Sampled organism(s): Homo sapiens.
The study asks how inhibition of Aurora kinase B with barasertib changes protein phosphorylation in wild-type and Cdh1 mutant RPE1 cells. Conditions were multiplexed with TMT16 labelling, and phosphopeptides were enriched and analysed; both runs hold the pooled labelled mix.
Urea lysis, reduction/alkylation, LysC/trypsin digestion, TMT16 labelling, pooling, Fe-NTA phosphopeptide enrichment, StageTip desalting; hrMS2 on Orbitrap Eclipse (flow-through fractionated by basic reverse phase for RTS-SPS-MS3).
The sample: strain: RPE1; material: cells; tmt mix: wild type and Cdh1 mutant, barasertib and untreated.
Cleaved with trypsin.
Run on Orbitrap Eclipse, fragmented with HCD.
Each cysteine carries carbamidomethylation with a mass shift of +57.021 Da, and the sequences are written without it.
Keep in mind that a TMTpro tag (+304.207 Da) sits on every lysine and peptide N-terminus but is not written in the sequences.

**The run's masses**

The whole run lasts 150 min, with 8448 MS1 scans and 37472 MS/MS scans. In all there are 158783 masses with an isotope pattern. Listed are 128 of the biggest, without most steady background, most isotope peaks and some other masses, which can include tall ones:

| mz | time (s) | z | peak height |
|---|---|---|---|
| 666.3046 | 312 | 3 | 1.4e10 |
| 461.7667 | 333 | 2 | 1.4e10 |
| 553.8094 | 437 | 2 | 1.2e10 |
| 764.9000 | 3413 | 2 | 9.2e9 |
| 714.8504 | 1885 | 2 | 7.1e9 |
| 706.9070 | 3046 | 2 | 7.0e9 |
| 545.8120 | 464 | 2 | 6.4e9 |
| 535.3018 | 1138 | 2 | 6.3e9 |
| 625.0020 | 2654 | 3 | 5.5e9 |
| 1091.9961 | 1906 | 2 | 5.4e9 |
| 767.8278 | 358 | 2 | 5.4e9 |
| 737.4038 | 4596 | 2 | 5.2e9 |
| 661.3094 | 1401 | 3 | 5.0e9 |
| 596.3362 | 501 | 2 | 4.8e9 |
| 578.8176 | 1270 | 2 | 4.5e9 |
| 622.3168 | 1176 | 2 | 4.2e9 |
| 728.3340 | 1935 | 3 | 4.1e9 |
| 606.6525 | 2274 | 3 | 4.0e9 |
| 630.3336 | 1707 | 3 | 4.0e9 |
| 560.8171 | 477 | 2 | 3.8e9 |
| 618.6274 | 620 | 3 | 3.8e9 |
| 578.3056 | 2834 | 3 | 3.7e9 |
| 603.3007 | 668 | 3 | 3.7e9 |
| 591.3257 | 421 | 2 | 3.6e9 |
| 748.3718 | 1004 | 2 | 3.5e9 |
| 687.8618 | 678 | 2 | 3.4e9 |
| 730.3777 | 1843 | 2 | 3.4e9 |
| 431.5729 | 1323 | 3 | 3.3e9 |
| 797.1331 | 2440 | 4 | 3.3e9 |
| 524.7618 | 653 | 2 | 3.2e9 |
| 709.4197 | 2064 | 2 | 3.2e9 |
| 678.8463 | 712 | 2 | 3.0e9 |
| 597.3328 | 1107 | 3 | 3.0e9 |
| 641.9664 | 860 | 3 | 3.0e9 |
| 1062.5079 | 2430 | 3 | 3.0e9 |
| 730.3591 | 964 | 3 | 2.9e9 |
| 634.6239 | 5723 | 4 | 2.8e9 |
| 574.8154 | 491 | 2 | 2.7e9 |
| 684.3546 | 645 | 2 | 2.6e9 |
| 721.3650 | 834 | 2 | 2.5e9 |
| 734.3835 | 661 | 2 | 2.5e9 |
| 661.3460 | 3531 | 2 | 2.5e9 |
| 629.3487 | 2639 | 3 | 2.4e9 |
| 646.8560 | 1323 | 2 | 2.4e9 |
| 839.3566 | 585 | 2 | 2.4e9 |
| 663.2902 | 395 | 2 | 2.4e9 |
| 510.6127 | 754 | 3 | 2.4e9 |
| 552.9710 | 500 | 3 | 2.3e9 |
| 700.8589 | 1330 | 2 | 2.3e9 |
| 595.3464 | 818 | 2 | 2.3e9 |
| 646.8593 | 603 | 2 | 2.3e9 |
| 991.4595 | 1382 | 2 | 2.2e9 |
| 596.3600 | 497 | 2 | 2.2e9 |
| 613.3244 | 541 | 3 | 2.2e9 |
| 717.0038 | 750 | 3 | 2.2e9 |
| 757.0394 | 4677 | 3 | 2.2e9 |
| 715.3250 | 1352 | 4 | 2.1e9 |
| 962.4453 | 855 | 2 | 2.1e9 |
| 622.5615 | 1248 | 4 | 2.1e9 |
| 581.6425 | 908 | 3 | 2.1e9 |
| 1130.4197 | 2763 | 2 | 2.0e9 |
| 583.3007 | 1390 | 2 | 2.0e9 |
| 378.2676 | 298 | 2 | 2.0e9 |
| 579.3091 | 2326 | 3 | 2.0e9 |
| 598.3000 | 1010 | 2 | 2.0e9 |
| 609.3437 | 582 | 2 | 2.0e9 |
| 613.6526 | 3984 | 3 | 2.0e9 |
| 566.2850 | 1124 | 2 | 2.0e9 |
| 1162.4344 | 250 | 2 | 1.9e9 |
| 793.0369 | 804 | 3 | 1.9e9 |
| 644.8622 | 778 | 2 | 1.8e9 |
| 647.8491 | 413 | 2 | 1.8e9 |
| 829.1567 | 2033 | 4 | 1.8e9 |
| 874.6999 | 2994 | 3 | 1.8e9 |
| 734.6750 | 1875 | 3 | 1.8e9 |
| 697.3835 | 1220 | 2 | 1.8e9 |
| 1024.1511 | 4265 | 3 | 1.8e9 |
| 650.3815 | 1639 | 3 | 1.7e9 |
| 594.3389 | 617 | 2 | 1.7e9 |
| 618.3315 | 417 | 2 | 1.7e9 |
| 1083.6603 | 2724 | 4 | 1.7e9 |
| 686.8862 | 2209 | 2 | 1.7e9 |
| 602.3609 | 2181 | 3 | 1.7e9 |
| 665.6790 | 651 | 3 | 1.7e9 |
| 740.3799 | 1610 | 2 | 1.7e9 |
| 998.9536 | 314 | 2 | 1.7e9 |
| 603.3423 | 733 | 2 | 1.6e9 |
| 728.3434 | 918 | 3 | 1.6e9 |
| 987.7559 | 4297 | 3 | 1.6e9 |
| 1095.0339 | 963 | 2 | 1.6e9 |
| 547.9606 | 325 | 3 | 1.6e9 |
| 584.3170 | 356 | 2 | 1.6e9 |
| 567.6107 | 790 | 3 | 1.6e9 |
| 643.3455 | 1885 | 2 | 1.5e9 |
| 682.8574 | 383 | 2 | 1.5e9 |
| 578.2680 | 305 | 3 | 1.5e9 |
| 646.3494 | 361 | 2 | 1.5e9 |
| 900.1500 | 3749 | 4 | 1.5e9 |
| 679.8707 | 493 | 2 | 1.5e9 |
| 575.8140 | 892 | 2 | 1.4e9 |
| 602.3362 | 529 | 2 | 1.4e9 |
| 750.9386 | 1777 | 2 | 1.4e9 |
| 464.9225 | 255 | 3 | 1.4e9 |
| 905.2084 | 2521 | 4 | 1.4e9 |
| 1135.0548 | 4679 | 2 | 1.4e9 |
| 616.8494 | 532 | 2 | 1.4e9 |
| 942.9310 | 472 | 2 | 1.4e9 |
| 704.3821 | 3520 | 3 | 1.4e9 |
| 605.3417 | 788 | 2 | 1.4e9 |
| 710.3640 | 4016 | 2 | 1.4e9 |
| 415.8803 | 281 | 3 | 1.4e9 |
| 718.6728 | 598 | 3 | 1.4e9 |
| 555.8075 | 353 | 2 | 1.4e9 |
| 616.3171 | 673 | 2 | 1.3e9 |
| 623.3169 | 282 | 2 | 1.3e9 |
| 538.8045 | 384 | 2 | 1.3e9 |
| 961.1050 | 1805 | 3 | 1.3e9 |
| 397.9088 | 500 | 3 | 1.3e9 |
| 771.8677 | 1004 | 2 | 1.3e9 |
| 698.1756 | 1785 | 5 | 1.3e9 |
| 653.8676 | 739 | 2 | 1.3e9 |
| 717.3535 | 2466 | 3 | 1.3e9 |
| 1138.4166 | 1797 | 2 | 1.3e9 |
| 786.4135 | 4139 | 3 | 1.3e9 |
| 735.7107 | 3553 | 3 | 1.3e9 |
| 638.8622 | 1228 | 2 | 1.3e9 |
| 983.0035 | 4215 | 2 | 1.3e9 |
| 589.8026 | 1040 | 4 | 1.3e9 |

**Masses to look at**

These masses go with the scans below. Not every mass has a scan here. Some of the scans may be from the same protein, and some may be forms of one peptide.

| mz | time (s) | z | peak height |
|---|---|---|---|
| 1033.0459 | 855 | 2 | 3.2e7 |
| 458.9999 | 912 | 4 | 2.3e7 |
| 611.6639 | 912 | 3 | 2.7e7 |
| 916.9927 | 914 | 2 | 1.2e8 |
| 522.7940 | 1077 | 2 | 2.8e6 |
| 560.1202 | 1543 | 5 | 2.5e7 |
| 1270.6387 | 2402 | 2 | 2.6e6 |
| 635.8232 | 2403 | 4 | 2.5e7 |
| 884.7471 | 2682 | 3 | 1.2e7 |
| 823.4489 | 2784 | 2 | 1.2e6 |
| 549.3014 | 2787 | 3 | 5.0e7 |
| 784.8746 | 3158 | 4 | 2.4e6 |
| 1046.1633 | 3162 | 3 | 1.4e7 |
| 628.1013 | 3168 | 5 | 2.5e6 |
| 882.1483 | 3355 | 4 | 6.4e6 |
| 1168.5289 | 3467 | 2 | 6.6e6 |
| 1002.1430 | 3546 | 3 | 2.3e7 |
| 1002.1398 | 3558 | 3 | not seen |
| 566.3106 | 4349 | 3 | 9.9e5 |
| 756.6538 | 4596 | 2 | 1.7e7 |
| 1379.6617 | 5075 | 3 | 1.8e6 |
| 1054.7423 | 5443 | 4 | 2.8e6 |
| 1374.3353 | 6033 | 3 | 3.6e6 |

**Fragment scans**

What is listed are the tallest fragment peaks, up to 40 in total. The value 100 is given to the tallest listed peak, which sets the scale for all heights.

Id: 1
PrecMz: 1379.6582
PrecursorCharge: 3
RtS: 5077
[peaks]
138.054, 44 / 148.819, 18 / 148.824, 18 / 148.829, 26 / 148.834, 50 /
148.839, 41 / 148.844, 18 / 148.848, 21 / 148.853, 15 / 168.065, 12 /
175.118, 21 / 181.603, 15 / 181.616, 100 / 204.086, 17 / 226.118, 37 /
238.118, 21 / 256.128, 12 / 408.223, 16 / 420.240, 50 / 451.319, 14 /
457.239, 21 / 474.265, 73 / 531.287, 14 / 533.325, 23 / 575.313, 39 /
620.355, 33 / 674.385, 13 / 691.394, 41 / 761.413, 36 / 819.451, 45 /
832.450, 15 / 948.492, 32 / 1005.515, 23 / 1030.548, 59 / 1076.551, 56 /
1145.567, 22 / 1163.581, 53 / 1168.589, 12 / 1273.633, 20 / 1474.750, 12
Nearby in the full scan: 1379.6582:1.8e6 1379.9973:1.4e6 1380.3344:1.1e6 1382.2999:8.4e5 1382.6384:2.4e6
Ions assigned: [(175.12, "y1 +R"), (474.27, "y4 +PTT"), (575.31, "y5 +T"), (674.39, "y6 +V"), (761.41, "y7 +S"), (832.45, "y8 +A"), (1030.55, "y10 +PT"), (420.24, "b1 +D"), (533.33, "b2 +I"), (620.36, "b3 +S"), (691.39, "b4 +A"), (819.45, "b5 +Q"), (948.49, "b6 +E"), (1005.52, "b7 +G"), (1076.55, "b8 +A"), (1163.58, "b9 +S"), (457.24, "y4-NH3"), (1273.63, "y13-H3PO4"), (1145.57, "b9-H2O"), (226.12, "internal PQ"), (238.12, "internal ASP-H2O"), (256.13, "internal ASP")]
Ranking:
1. DISAQEGASPASLM(+15.99)AMGTTSPQLSLSSS(+79.97)PTASVTPTTR selected as M+1 (low)
2. DISAQEGASPASLM(+15.99)AMGTTSPQLSLSS(+79.97)SPTASVTPTTR selected as M+1 (very low)
3. DISAQEGASPASLM(+15.99)AMGTTSPQLSLS(+79.97)SSPTASVTPTTR selected as M+1 (very low)
Too few site-determining ions to place the modification firmly.
Protein: Cytospin-A (SPECC1L, Q69YQ0), if the peptide is right

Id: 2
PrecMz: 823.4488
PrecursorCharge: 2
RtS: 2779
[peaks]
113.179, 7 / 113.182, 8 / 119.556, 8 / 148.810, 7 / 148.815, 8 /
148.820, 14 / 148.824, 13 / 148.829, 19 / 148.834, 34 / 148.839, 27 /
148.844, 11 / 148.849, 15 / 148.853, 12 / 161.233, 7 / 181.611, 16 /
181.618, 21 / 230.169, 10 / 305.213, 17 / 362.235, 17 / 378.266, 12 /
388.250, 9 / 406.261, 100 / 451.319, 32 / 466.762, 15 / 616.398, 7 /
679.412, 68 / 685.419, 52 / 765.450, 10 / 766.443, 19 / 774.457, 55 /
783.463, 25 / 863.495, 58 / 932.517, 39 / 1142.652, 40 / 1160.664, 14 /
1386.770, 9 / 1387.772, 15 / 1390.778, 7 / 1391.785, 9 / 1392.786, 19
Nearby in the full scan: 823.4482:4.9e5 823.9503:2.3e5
Ions assigned: [(451.32, "y1 +K"), (679.41, "y3 +PM"), (766.44, "y4 +S"), (863.50, "y5 +P"), (406.26, "b1 +T"), (616.40, "b3 +PL"), (932.52, "y6-H3PO4"), (466.76, "y6-H3PO4++"), (1142.65, "y8-H3PO4"), (685.42, "b4-H3PO4"), (378.27, "a1"), (774.46, "precursor-H3PO4++"), (305.21, "intact tag")]
Ranking:
1. TPLS(+79.97)PSPMK (high)
Protein: Cytospin-A (SPECC1L, Q69YQ0)

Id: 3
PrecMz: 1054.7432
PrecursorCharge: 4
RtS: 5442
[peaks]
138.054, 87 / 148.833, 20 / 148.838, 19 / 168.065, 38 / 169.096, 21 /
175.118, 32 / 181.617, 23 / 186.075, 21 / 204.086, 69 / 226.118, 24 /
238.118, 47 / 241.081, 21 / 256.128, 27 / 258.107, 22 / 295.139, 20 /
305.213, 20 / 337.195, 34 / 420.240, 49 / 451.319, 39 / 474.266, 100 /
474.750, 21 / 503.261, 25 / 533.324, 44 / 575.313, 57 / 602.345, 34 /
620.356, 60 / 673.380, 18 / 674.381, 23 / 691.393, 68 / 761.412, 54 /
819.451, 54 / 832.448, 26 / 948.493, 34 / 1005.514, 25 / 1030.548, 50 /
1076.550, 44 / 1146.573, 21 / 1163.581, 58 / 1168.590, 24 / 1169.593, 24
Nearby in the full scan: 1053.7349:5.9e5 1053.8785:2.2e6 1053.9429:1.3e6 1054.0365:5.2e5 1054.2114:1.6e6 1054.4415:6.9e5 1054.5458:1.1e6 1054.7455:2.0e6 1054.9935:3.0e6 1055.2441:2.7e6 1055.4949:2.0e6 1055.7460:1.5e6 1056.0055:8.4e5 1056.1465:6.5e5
Ions assigned: [(175.12, "y1 +R"), (474.27, "y4 +PTT"), (575.31, "y5 +T"), (674.38, "y6 +V"), (761.41, "y7 +S"), (832.45, "y8 +A"), (1030.55, "y10 +PT"), (420.24, "b1 +D"), (533.32, "b2 +I"), (620.36, "b3 +S"), (691.39, "b4 +A"), (819.45, "b5 +Q"), (948.49, "b6 +E"), (1005.51, "b7 +G"), (1076.55, "b8 +A"), (1163.58, "b9 +S"), (602.35, "b3-H2O"), (673.38, "b4-H2O"), (169.10, "internal PA"), (226.12, "internal PQ"), (238.12, "internal ASP-H2O"), (256.13, "internal ASP"), (258.11, "internal QE"), (305.21, "intact tag")]
Ranking:
1. DISAQEGASPASLM(+15.99)AMGTTS(+79.97)PQLSLSSS(+79.97)PTASVTPTTR (very low)
2. DISAQEGASPAS(+79.97)LM(+15.99)AMGTTSPQLSLSSS(+79.97)PTASVTPTTR (very low)
3. DISAQEGASPAS(+79.97)LM(+15.99)AMGTTS(+79.97)PQLSLSSSPTASVTPTTR (very low)
4. DISAQEGASPASLM(+15.99)AMGTTSPQLSLS(+79.97)SS(+79.97)PTASVTPTTR (very low)
Too few site-determining ions to place the modification firmly.
Protein: Cytospin-A (SPECC1L, Q69YQ0), if the peptide is right

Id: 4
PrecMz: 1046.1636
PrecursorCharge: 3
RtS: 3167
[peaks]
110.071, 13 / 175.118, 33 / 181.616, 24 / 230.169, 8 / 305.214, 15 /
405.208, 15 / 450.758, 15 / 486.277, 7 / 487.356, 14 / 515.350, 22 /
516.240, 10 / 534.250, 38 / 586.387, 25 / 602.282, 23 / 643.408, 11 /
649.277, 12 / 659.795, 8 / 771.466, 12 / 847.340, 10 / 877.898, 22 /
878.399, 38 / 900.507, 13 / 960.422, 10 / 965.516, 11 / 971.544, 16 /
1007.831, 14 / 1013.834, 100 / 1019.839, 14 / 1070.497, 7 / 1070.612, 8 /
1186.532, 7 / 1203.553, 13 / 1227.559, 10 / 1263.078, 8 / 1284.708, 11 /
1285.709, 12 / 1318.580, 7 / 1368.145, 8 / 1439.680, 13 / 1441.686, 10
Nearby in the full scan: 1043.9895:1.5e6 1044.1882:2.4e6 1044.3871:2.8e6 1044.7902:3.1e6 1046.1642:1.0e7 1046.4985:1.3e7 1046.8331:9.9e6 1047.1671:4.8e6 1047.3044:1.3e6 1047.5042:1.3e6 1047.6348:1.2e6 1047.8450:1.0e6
Ions assigned: [(175.12, "y1 +R"), (405.21, "y3 +TE"), (534.25, "y4 +E"), (649.28, "y5 +D"), (515.35, "b2 +PL"), (586.39, "b3 +A"), (643.41, "b4 +G"), (771.47, "b5 +Q"), (900.51, "b6 +E"), (971.54, "b7 +A"), (1070.61, "b8 +V"), (1284.71, "b10 +VD"), (516.24, "y4-H2O"), (847.34, "y7-H3PO4"), (960.42, "y8-H3PO4"), (1203.55, "y10-H3PO4"), (602.28, "y10-H3PO4++"), (1318.58, "y11-H3PO4"), (659.80, "y11-H3PO4++"), (877.90, "y15-H3PO4++"), (487.36, "a2"), (110.07, "Imm-H"), (305.21, "intact tag"), (878.40, "y15-H3PO4++ isotope"), (1285.71, "b10 isotope")]
Ranking:
1. PLAGQEAVVDLHADDSRIS(+79.97)EDETER (fairly high)
Protein: Apoptotic chromatin condensation inducer in the nucleus (ACIN1, Q9UKV3)

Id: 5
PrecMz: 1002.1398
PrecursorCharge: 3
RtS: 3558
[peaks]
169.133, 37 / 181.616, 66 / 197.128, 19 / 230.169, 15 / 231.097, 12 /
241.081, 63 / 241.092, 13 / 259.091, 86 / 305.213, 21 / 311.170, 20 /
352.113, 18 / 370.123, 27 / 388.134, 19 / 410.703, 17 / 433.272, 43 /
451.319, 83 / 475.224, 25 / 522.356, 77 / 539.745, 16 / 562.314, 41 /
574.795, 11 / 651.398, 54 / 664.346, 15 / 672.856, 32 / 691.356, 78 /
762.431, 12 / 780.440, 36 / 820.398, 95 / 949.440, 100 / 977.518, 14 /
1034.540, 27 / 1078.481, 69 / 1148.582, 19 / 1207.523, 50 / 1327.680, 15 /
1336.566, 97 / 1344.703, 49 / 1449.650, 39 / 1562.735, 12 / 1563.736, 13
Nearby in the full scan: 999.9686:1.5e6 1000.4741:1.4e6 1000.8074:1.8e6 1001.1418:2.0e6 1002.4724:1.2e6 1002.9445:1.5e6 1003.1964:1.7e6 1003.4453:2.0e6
Ions assigned: [(451.32, "y1 +K"), (522.36, "y2 +A"), (651.40, "y3 +E"), (780.44, "y4 +E"), (433.27, "b1 +Q"), (562.31, "b2 +E"), (691.36, "b3 +E"), (820.40, "b4 +E"), (949.44, "b5 +E"), (1078.48, "b6 +E"), (1207.52, "b7 +E"), (1336.57, "b8 +E"), (1449.65, "b9 +L"), (1562.74, "b10 +L"), (762.43, "y4-H2O"), (977.52, "y6-H3PO4"), (1034.54, "y7-H3PO4"), (1148.58, "y8-H3PO4"), (574.80, "y8-H3PO4++"), (1344.70, "y10-H3PO4"), (672.86, "y10-H3PO4++"), (169.13, "internal PV-CO"), (197.13, "internal PV"), (231.10, "internal EE-CO"), (241.08, "internal EE-H2O"), (259.09, "internal EE"), (311.17, "internal PVN"), (370.12, "internal EEE-H2O"), (388.13, "internal EEE"), (305.21, "intact tag"), (1563.74, "b10 isotope")]
Ranking:
1. QEEEEEEELLPVNGS(+79.97)QEEAK (high)
Protein: Podocalyxin-like protein 2 (PODXL2, Q9NZ53)

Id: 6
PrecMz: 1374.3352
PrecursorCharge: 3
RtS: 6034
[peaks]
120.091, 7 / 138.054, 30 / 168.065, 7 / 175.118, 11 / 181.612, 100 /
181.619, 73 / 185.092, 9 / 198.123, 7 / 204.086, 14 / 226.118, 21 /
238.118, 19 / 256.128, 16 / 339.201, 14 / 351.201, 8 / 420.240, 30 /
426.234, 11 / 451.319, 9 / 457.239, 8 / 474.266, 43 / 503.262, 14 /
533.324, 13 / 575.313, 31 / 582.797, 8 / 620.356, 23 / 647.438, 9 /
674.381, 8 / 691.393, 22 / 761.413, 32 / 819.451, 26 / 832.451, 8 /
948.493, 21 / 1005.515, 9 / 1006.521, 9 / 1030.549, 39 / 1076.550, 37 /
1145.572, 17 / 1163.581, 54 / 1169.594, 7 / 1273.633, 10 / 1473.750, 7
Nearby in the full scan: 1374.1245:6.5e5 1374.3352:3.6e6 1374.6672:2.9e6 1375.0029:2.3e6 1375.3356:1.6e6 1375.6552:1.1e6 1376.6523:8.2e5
Ions assigned: [(175.12, "y1 +R"), (474.27, "y4 +PTT"), (575.31, "y5 +T"), (674.38, "y6 +V"), (761.41, "y7 +S"), (832.45, "y8 +A"), (1030.55, "y10 +PT"), (420.24, "b1 +D"), (533.32, "b2 +I"), (620.36, "b3 +S"), (691.39, "b4 +A"), (819.45, "b5 +Q"), (948.49, "b6 +E"), (1005.52, "b7 +G"), (1076.55, "b8 +A"), (1163.58, "b9 +S"), (457.24, "y4-NH3"), (1273.63, "y13-H3PO4"), (1473.75, "y15-H3PO4"), (1145.57, "b9-H2O"), (185.09, "internal SP"), (198.12, "internal PQ-CO"), (226.12, "internal PQ"), (238.12, "internal ASP-H2O"), (256.13, "internal ASP"), (339.20, "internal PQL"), (426.23, "internal SPQL"), (1006.52, "b7 isotope")]
Ranking:
1. DISAQEGASPASLMAMGTTSPQLSLSSS(+79.97)PTASVTPTTR selected as M+1 (low)
2. DISAQEGASPASLMAMGTTSPQLSLSS(+79.97)SPTASVTPTTR selected as M+1 (very low)
3. DISAQEGASPASLMAMGTTSPQLSLS(+79.97)SSPTASVTPTTR selected as M+1 (very low)
Too few site-determining ions to place the modification firmly.
Protein: Cytospin-A (SPECC1L, Q69YQ0)

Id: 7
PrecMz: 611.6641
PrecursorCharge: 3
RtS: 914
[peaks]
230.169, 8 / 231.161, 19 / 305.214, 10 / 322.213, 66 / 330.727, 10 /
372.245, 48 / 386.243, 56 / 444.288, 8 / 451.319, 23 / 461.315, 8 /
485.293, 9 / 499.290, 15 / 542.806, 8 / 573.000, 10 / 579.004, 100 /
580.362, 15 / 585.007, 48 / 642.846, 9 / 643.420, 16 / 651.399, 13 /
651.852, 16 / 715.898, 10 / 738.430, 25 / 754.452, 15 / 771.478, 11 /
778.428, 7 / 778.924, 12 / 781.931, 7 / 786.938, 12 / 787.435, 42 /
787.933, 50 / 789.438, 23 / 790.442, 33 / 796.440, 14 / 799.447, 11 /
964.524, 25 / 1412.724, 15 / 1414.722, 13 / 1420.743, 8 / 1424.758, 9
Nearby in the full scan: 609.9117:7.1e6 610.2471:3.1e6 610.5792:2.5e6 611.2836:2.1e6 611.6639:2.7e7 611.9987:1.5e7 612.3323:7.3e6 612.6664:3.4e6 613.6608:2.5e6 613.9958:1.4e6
Ions assigned: [(451.32, "y1 +K"), (580.36, "y2 +E"), (651.40, "y3 +A"), (738.43, "y4 +S"), (964.52, "y6 +PE"), (461.32, "b1 +R"), (231.16, "b1++"), (643.42, "b3-H3PO4"), (322.21, "b3-H3PO4++"), (771.48, "b4-H3PO4"), (386.24, "b4-H3PO4++"), (499.29, "b6-H3PO4++"), (542.81, "b7-H3PO4++"), (642.85, "b9-H3PO4++"), (579.00, "precursor-H3PO4+++"), (305.21, "intact tag")]
Ranking:
1. RLS(+79.97)QPESAEK (high)
Protein: Apoptotic chromatin condensation inducer in the nucleus (ACIN1, Q9UKV3)

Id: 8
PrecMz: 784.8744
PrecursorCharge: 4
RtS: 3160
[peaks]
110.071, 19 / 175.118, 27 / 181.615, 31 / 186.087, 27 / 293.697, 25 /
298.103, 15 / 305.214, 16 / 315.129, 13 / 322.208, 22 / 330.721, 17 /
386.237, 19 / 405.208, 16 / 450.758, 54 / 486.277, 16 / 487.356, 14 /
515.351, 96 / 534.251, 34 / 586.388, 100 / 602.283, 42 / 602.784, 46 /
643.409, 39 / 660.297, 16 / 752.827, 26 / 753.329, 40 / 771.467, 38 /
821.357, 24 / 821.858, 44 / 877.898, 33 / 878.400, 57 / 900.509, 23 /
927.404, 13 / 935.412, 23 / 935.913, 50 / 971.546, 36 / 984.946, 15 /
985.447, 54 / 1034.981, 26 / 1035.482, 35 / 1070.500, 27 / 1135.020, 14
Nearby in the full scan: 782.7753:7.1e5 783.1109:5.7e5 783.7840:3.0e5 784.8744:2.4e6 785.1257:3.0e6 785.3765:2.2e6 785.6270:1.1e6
The same neutral mass as scan 4, at another charge and at about the same time. A modification may sit on another residue here, which would move the fragments between the two sites. Recurring here: that scan's b3, b4, b5, b6, b7, y1, y3 and y4.
Ions assigned: [(175.12, "y1 +R"), (405.21, "y3 +TE"), (534.25, "y4 +E"), (515.35, "b2 +PL"), (586.39, "b3 +A"), (643.41, "b4 +G"), (771.47, "b5 +Q"), (900.51, "b6 +E"), (971.55, "b7 +A"), (602.28, "y10-H3PO4++"), (752.83, "y13-H3PO4++"), (821.36, "y14-H3PO4++"), (877.90, "y15-H3PO4++"), (935.41, "y16-H3PO4++"), (984.95, "y17-H3PO4++"), (487.36, "a2"), (186.09, "internal GQ"), (315.13, "internal GQE"), (110.07, "Imm-H"), (305.21, "intact tag"), (602.78, "y10-H3PO4++ isotope"), (753.33, "y13-H3PO4++ isotope"), (821.86, "y14-H3PO4++ isotope"), (878.40, "y15-H3PO4++ isotope"), (935.91, "y16-H3PO4++ isotope")]
Ranking:
1. PLAGQEAVVDLHADDS(+79.97)RISEDETER (medium)
2. PLAGQEAVVDLHADDSRIS(+79.97)EDETER (very low)
Too few site-determining ions to place the modification firmly.
Protein: Apoptotic chromatin condensation inducer in the nucleus (ACIN1, Q9UKV3)

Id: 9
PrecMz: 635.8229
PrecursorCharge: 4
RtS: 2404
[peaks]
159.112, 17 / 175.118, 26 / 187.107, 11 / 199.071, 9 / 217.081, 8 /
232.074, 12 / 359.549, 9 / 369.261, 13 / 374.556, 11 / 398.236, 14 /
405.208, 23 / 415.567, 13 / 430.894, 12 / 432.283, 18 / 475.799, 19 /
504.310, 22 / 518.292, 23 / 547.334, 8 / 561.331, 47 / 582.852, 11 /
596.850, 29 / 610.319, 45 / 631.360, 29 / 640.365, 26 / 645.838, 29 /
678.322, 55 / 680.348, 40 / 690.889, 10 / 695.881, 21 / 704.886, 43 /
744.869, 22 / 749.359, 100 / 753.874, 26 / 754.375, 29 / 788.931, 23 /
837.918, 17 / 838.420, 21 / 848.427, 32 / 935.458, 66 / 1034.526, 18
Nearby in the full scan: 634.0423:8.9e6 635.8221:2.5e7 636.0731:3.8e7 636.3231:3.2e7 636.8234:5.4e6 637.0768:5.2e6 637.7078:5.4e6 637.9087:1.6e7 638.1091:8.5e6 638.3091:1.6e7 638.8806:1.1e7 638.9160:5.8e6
Ions assigned: [(175.12, "y1 +R"), (405.21, "y3 +TE"), (518.29, "y4 +L"), (678.32, "y5 +C"), (749.36, "y6 +A"), (848.43, "y7 +V"), (935.46, "y8 +S"), (1034.53, "y9 +V"), (369.26, "b1++ +K"), (610.32, "b6++"), (645.84, "b7++ +A"), (753.87, "b9++ +SE"), (432.28, "b3-H3PO4++"), (475.80, "b4-H3PO4++"), (504.31, "b5-H3PO4++"), (561.33, "b6-H3PO4++"), (596.85, "b7-H3PO4++"), (640.37, "b8-H3PO4++"), (680.35, "b8-H2O++"), (704.89, "b9-H3PO4++"), (744.87, "b9-H2O++"), (837.92, "b11-H2O++"), (159.11, "internal VS-CO"), (187.11, "internal VS"), (199.07, "internal SE-H2O"), (217.08, "internal SE"), (232.07, "internal AC"), (754.38, "b9++ isotope"), (838.42, "b11-H2O++ isotope")]
Ranking:
1. KGS(+79.97)SGNASEVSVACLTER (fairly high)
2. KGSS(+79.97)GNASEVSVACLTER (very low)
Too few site-determining ions to place the modification firmly.
Protein: Cytospin-A (SPECC1L, Q69YQ0)

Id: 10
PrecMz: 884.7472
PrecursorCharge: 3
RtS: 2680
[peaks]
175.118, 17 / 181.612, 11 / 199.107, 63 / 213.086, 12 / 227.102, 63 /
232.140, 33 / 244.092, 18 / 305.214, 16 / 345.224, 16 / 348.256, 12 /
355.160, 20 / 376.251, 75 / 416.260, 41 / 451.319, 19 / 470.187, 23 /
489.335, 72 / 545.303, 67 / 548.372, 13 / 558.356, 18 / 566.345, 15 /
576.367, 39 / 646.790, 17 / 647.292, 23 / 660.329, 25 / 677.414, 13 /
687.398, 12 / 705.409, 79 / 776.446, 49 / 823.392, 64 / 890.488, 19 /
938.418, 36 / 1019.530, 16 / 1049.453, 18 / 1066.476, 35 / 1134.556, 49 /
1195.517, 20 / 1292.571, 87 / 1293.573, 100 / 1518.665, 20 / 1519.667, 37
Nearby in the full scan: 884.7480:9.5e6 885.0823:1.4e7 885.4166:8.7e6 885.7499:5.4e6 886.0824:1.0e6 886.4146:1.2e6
Ions assigned: [(175.12, "y1 +R"), (232.14, "y2 +G"), (345.22, "y3 +L"), (416.26, "y4 +A"), (545.30, "y5 +E"), (660.33, "y6 +D"), (823.39, "y7 +Y"), (938.42, "y8 +D"), (1066.48, "y9 +Q"), (1195.52, "y10 +E"), (1292.57, "y11 +P"), (646.79, "y11++"), (1518.67, "y13 +PE"), (376.25, "b1 +A"), (489.34, "b2 +I"), (576.37, "b3 +S"), (705.41, "b4 +E"), (776.45, "b5 +A"), (890.49, "b6 +N"), (1019.53, "b7 +E"), (1134.56, "b8 +D"), (1049.45, "y9-NH3"), (558.36, "b3-H2O"), (687.40, "b4-H2O"), (348.26, "a1"), (548.37, "a3"), (677.41, "a4"), (199.11, "internal PE-CO"), (213.09, "internal DP"), (227.10, "internal PE"), (244.09, "internal NE"), (355.16, "internal PEQ"), (470.19, "internal PEQD"), (305.21, "intact tag"), (647.29, "y11++ isotope"), (1293.57, "y11 isotope"), (1519.67, "y13 isotope")]
Ranking:
1. AISEANEDPEPEQDYDEALGR (high)
Protein: Protein O-linked-mannose beta-1,2-N-acetylglucosaminyltransferase 1 (POMGNT1, Q8WZA1)

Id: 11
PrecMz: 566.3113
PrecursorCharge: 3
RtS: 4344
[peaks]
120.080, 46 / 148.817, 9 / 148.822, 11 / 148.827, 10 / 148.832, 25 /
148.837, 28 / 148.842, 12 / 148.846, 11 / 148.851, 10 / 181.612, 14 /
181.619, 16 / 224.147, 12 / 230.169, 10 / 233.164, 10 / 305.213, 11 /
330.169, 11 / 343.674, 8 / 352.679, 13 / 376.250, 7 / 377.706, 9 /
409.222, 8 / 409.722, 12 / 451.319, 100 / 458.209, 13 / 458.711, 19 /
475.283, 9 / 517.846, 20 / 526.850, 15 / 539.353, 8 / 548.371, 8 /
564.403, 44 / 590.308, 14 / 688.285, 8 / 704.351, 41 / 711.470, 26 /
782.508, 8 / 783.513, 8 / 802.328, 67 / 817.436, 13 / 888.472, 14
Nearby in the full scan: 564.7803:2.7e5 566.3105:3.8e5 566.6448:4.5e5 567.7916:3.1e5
Ions assigned: [(451.32, "y1 +K"), (564.40, "y2 +L"), (711.47, "y3 +F"), (782.51, "y4 +A"), (688.29, "b3 +S(+79.97)TD"), (802.33, "b4 +N"), (475.28, "b2-H3PO4"), (590.31, "b3-H3PO4"), (704.35, "b4-H3PO4"), (817.44, "b5-H3PO4"), (888.47, "b6-H3PO4"), (120.08, "Imm-F"), (305.21, "intact tag")]
Ranking:
1. S(+79.97)TDNLAFLK (low)
2. ST(+79.97)DNLAFLK (low)
Too few site-determining ions to place the modification firmly.
Protein: Isoform 6 of Spermatogenesis-associated protein 13 (SPATA13, Q96N96-6)

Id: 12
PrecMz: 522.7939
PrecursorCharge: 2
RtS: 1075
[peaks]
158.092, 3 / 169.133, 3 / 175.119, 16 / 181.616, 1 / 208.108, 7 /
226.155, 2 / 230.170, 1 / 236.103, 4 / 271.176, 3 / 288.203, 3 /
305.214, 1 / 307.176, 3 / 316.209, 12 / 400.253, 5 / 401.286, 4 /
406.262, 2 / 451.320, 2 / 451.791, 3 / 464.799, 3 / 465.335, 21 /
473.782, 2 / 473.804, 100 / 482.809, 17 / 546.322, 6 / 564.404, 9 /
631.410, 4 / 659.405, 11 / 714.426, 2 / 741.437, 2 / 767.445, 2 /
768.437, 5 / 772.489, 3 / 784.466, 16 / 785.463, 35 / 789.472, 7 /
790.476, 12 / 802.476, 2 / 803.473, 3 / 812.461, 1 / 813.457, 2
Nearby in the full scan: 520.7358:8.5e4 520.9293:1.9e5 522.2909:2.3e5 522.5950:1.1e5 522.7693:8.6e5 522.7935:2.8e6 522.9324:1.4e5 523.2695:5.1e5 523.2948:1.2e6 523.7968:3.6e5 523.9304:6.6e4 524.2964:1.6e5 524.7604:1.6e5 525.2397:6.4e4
Ions assigned: no assignments
Ranking: unknown

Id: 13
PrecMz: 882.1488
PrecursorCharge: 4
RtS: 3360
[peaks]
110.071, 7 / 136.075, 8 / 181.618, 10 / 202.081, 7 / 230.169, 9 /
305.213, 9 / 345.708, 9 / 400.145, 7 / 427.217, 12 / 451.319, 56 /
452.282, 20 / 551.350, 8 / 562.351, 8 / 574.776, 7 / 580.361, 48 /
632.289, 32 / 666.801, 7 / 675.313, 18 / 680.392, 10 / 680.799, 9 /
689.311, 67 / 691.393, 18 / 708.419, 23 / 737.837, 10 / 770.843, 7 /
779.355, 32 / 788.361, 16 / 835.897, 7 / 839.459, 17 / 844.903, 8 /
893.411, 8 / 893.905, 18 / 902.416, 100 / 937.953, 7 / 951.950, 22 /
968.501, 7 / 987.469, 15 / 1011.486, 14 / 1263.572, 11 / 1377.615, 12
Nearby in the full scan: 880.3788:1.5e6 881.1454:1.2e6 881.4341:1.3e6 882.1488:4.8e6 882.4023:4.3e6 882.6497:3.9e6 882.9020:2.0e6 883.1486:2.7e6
Ions assigned: [(451.32, "y1 +K"), (580.36, "y2 +E"), (708.42, "y3 +Q"), (839.46, "y4 +M"), (968.50, "y5 +E"), (452.28, "b1 +F"), (551.35, "b2 +V"), (680.39, "b3 +E"), (1011.49, "b6 +NGC"), (574.78, "b7++ +H"), (1263.57, "b8 +D"), (632.29, "b8++"), (1377.62, "b9 +N"), (689.31, "b9++"), (737.84, "b10++ +P"), (788.36, "b11++ +T"), (844.90, "b12++ +L"), (902.42, "b13++ +D"), (951.95, "b14++ +V"), (987.47, "b15++ +A"), (562.35, "y2-H2O"), (691.39, "y3-NH3"), (345.71, "y3-H2O++"), (680.80, "b9-NH3++"), (779.36, "b11-H2O++"), (835.90, "b12-H2O++"), (893.41, "b13-H2O++"), (893.91, "b13-NH3++"), (427.22, "internal PTLD"), (110.07, "Imm-H"), (305.21, "intact tag")]
Ranking:
1. FVENGCHDNPTLDVASDS(+79.97)QSEMQEK (medium)
2. FVENGCHDNPTLDVAS(+79.97)DSQSEMQEK (very low)
Too few site-determining ions to place the modification firmly.
Protein: Podocalyxin-like protein 2 (PODXL2, Q9NZ53)

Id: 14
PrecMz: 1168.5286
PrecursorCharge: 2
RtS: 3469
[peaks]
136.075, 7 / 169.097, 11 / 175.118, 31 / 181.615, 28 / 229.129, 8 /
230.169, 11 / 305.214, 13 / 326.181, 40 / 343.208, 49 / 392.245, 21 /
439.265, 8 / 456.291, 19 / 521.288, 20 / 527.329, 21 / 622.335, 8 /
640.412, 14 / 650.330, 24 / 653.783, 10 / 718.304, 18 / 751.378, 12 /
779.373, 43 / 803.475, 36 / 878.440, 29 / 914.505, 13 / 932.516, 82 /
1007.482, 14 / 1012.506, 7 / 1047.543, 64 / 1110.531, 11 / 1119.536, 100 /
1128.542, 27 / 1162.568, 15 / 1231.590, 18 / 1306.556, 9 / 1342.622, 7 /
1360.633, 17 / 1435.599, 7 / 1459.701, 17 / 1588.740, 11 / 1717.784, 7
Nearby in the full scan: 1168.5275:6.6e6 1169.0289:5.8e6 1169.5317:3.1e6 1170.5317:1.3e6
Ions assigned: [(175.12, "y1 +R"), (343.21, "y3 +PA"), (456.29, "y4 +L"), (527.33, "y5 +A"), (640.41, "y6 +L"), (803.48, "y7 +Y"), (932.52, "y8 +E"), (1047.54, "y9 +D"), (1162.57, "y10 +D"), (392.25, "b1 +S"), (521.29, "b2 +E"), (650.33, "b3 +E"), (779.37, "b4 +E"), (878.44, "b5 +V"), (1007.48, "b6 +E"), (229.13, "y2-NH3"), (326.18, "y3-NH3"), (439.27, "y4-NH3"), (914.51, "y8-H2O"), (1231.59, "y11-H3PO4"), (1360.63, "y12-H3PO4"), (1459.70, "y13-H3PO4"), (1588.74, "y14-H3PO4"), (1717.78, "y15-H3PO4"), (1306.56, "b9-H3PO4"), (1435.60, "b10-H3PO4"), (622.34, "a3"), (751.38, "a4"), (1119.54, "precursor-H3PO4++"), (169.10, "internal PA"), (136.08, "Imm-Y"), (305.21, "intact tag")]
Ranking:
1. SEEEVES(+79.97)DDEYLALPAR (high)
Protein: Centrosomal protein of 68 kDa (CEP68, Q76N32)

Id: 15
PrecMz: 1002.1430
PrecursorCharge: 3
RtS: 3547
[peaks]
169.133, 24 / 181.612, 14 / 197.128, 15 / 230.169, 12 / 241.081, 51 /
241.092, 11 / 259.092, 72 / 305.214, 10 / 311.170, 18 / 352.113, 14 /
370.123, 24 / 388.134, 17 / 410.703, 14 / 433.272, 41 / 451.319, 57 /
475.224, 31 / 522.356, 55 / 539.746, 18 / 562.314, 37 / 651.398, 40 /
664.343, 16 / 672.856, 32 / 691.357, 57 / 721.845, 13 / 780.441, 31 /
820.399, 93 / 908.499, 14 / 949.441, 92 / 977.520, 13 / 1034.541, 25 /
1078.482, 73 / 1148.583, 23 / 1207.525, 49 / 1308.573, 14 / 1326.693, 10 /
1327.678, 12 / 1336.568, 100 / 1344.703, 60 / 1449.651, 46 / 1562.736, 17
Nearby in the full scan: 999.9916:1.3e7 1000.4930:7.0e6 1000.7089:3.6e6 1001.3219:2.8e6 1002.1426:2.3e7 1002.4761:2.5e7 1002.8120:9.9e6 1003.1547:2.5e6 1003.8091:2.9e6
The same precursor as scan 5 and at about the same time. The peaks in common include scan 5's b7, b8, b9, b10, y1, y2, y3 and y4.
Ions assigned: [(451.32, "y1 +K"), (522.36, "y2 +A"), (651.40, "y3 +E"), (780.44, "y4 +E"), (908.50, "y5 +Q"), (721.85, "y10++"), (433.27, "b1 +Q"), (562.31, "b2 +E"), (691.36, "b3 +E"), (820.40, "b4 +E"), (949.44, "b5 +E"), (1078.48, "b6 +E"), (1207.53, "b7 +E"), (1336.57, "b8 +E"), (1449.65, "b9 +L"), (1562.74, "b10 +L"), (977.52, "y6-H3PO4"), (1034.54, "y7-H3PO4"), (1148.58, "y8-H3PO4"), (1344.70, "y10-H3PO4"), (672.86, "y10-H3PO4++"), (1308.57, "a8"), (169.13, "internal PV-CO"), (197.13, "internal PV"), (241.08, "internal EE-H2O"), (259.09, "internal EE"), (311.17, "internal PVN"), (370.12, "internal EEE-H2O"), (388.13, "internal EEE"), (305.21, "intact tag")]
Ranking:
1. QEEEEEEELLPVNGS(+79.97)QEEAK (high)
Protein: Podocalyxin-like protein 2 (PODXL2, Q9NZ53)

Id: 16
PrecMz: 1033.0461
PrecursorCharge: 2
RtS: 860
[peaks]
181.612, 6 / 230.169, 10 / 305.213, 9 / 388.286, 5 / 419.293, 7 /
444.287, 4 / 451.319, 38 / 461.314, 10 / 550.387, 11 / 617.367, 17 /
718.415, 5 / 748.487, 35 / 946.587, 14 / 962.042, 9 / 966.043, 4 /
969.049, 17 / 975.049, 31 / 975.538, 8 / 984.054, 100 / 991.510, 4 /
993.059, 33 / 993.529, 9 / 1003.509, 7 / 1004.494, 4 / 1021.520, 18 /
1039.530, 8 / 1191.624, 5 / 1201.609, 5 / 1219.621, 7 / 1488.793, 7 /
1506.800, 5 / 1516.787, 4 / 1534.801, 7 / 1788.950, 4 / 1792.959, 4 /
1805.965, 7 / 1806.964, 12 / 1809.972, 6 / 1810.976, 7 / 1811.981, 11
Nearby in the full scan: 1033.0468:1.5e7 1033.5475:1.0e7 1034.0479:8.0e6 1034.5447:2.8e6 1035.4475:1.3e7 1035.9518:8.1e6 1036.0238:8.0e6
Ions assigned: [(451.32, "y1 +K"), (550.39, "y2 +V"), (748.49, "y4 +PT"), (946.59, "y6 +PT"), (461.31, "b1 +R"), (1506.80, "y12-H3PO4"), (617.37, "b3-H3PO4"), (718.42, "b4-H3PO4"), (1021.52, "b7-H3PO4"), (1219.62, "b9-H3PO4"), (1516.79, "b12-H3PO4"), (984.05, "precursor-H3PO4++"), (305.21, "intact tag")]
Ranking:
1. RSS(+79.97)TSSEPTPTVK (very low)
2. RSSTSS(+79.97)EPTPTVK (very low)
3. RS(+79.97)STSSEPTPTVK (very low)
4. RSSTS(+79.97)SEPTPTVK (very low)
Too few site-determining ions to place the modification firmly.
Protein: Cytospin-A (SPECC1L, Q69YQ0)

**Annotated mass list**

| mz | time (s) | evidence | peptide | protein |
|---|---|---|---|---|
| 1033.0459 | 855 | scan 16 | RSS(+79.97)TSSEPTPTVK (site uncertain) | SPECC1L |
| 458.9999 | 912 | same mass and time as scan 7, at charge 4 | RLS(+79.97)QPESAEK | ACIN1 |
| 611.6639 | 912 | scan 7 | RLS(+79.97)QPESAEK | ACIN1 |
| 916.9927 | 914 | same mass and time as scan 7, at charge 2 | RLS(+79.97)QPESAEK | ACIN1 |
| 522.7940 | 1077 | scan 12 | no label | - |
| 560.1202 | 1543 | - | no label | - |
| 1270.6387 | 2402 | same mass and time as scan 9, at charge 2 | KGS(+79.97)SGNASEVSVACLTER (site uncertain) | SPECC1L |
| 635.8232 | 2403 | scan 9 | KGS(+79.97)SGNASEVSVACLTER (site uncertain) | SPECC1L |
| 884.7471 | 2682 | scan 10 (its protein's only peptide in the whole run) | AISEANEDPEPEQDYDEALGR | POMGNT1 (rests on one peptide) |
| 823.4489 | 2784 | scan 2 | TPLS(+79.97)PSPMK | SPECC1L |
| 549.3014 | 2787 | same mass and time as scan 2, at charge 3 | TPLS(+79.97)PSPMK | SPECC1L |
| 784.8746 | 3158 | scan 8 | PLAGQEAVVDLHADDS(+79.97)RISEDETER (site uncertain) | ACIN1 |
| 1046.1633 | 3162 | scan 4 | PLAGQEAVVDLHADDSRIS(+79.97)EDETER | ACIN1 |
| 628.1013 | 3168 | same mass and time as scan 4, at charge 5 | PLAGQEAVVDLHADDSRIS(+79.97)EDETER | ACIN1 |
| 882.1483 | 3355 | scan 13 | FVENGCHDNPTLDVASDS(+79.97)QSEMQEK (site uncertain) | PODXL2 |
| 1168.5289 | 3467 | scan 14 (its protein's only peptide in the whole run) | SEEEVES(+79.97)DDEYLALPAR | CEP68 (rests on one peptide) |
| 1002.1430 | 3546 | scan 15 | QEEEEEEELLPVNGS(+79.97)QEEAK | PODXL2 |
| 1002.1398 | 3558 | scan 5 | QEEEEEEELLPVNGS(+79.97)QEEAK | PODXL2 |
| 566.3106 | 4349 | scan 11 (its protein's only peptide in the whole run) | S(+79.97)TDNLAFLK (site uncertain) | SPATA13 (rests on one peptide) |
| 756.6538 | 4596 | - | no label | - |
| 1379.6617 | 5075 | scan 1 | DISAQEGASPASLM(+15.99)AMGTTSPQLSLSSS(+79.97)PTASVTPTTR selected as M+1 (uncertain) | SPECC1L, if the peptide is right |
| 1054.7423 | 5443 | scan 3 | DISAQEGASPASLM(+15.99)AMGTTS(+79.97)PQLSLSSS(+79.97)PTASVTPTTR (only a guess) | SPECC1L, if the peptide is right |
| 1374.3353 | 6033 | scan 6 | DISAQEGASPASLMAMGTTSPQLSLSSS(+79.97)PTASVTPTTR selected as M+1 (site uncertain) | SPECC1L |

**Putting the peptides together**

- Scans 2, 6, 9 and 16: 4 peptides of Cytospin-A (SPECC1L, Q69YQ0). These scans cover residues 382-399, 830-842, 865-873 and 954-991 of its 1117 residues. Scans 1 and 3 may belong here too.
- Scans 4, 7 and 8: 2 peptides of Apoptotic chromatin condensation inducer in the nucleus (ACIN1, Q9UKV3). These scans cover residues 708-717 and 880-904 of its 1341 residues.
- Scans 5, 13 and 15: 2 peptides of Podocalyxin-like protein 2 (PODXL2, Q9NZ53). These scans cover residues 181-200 and 543-567 of its 605 residues.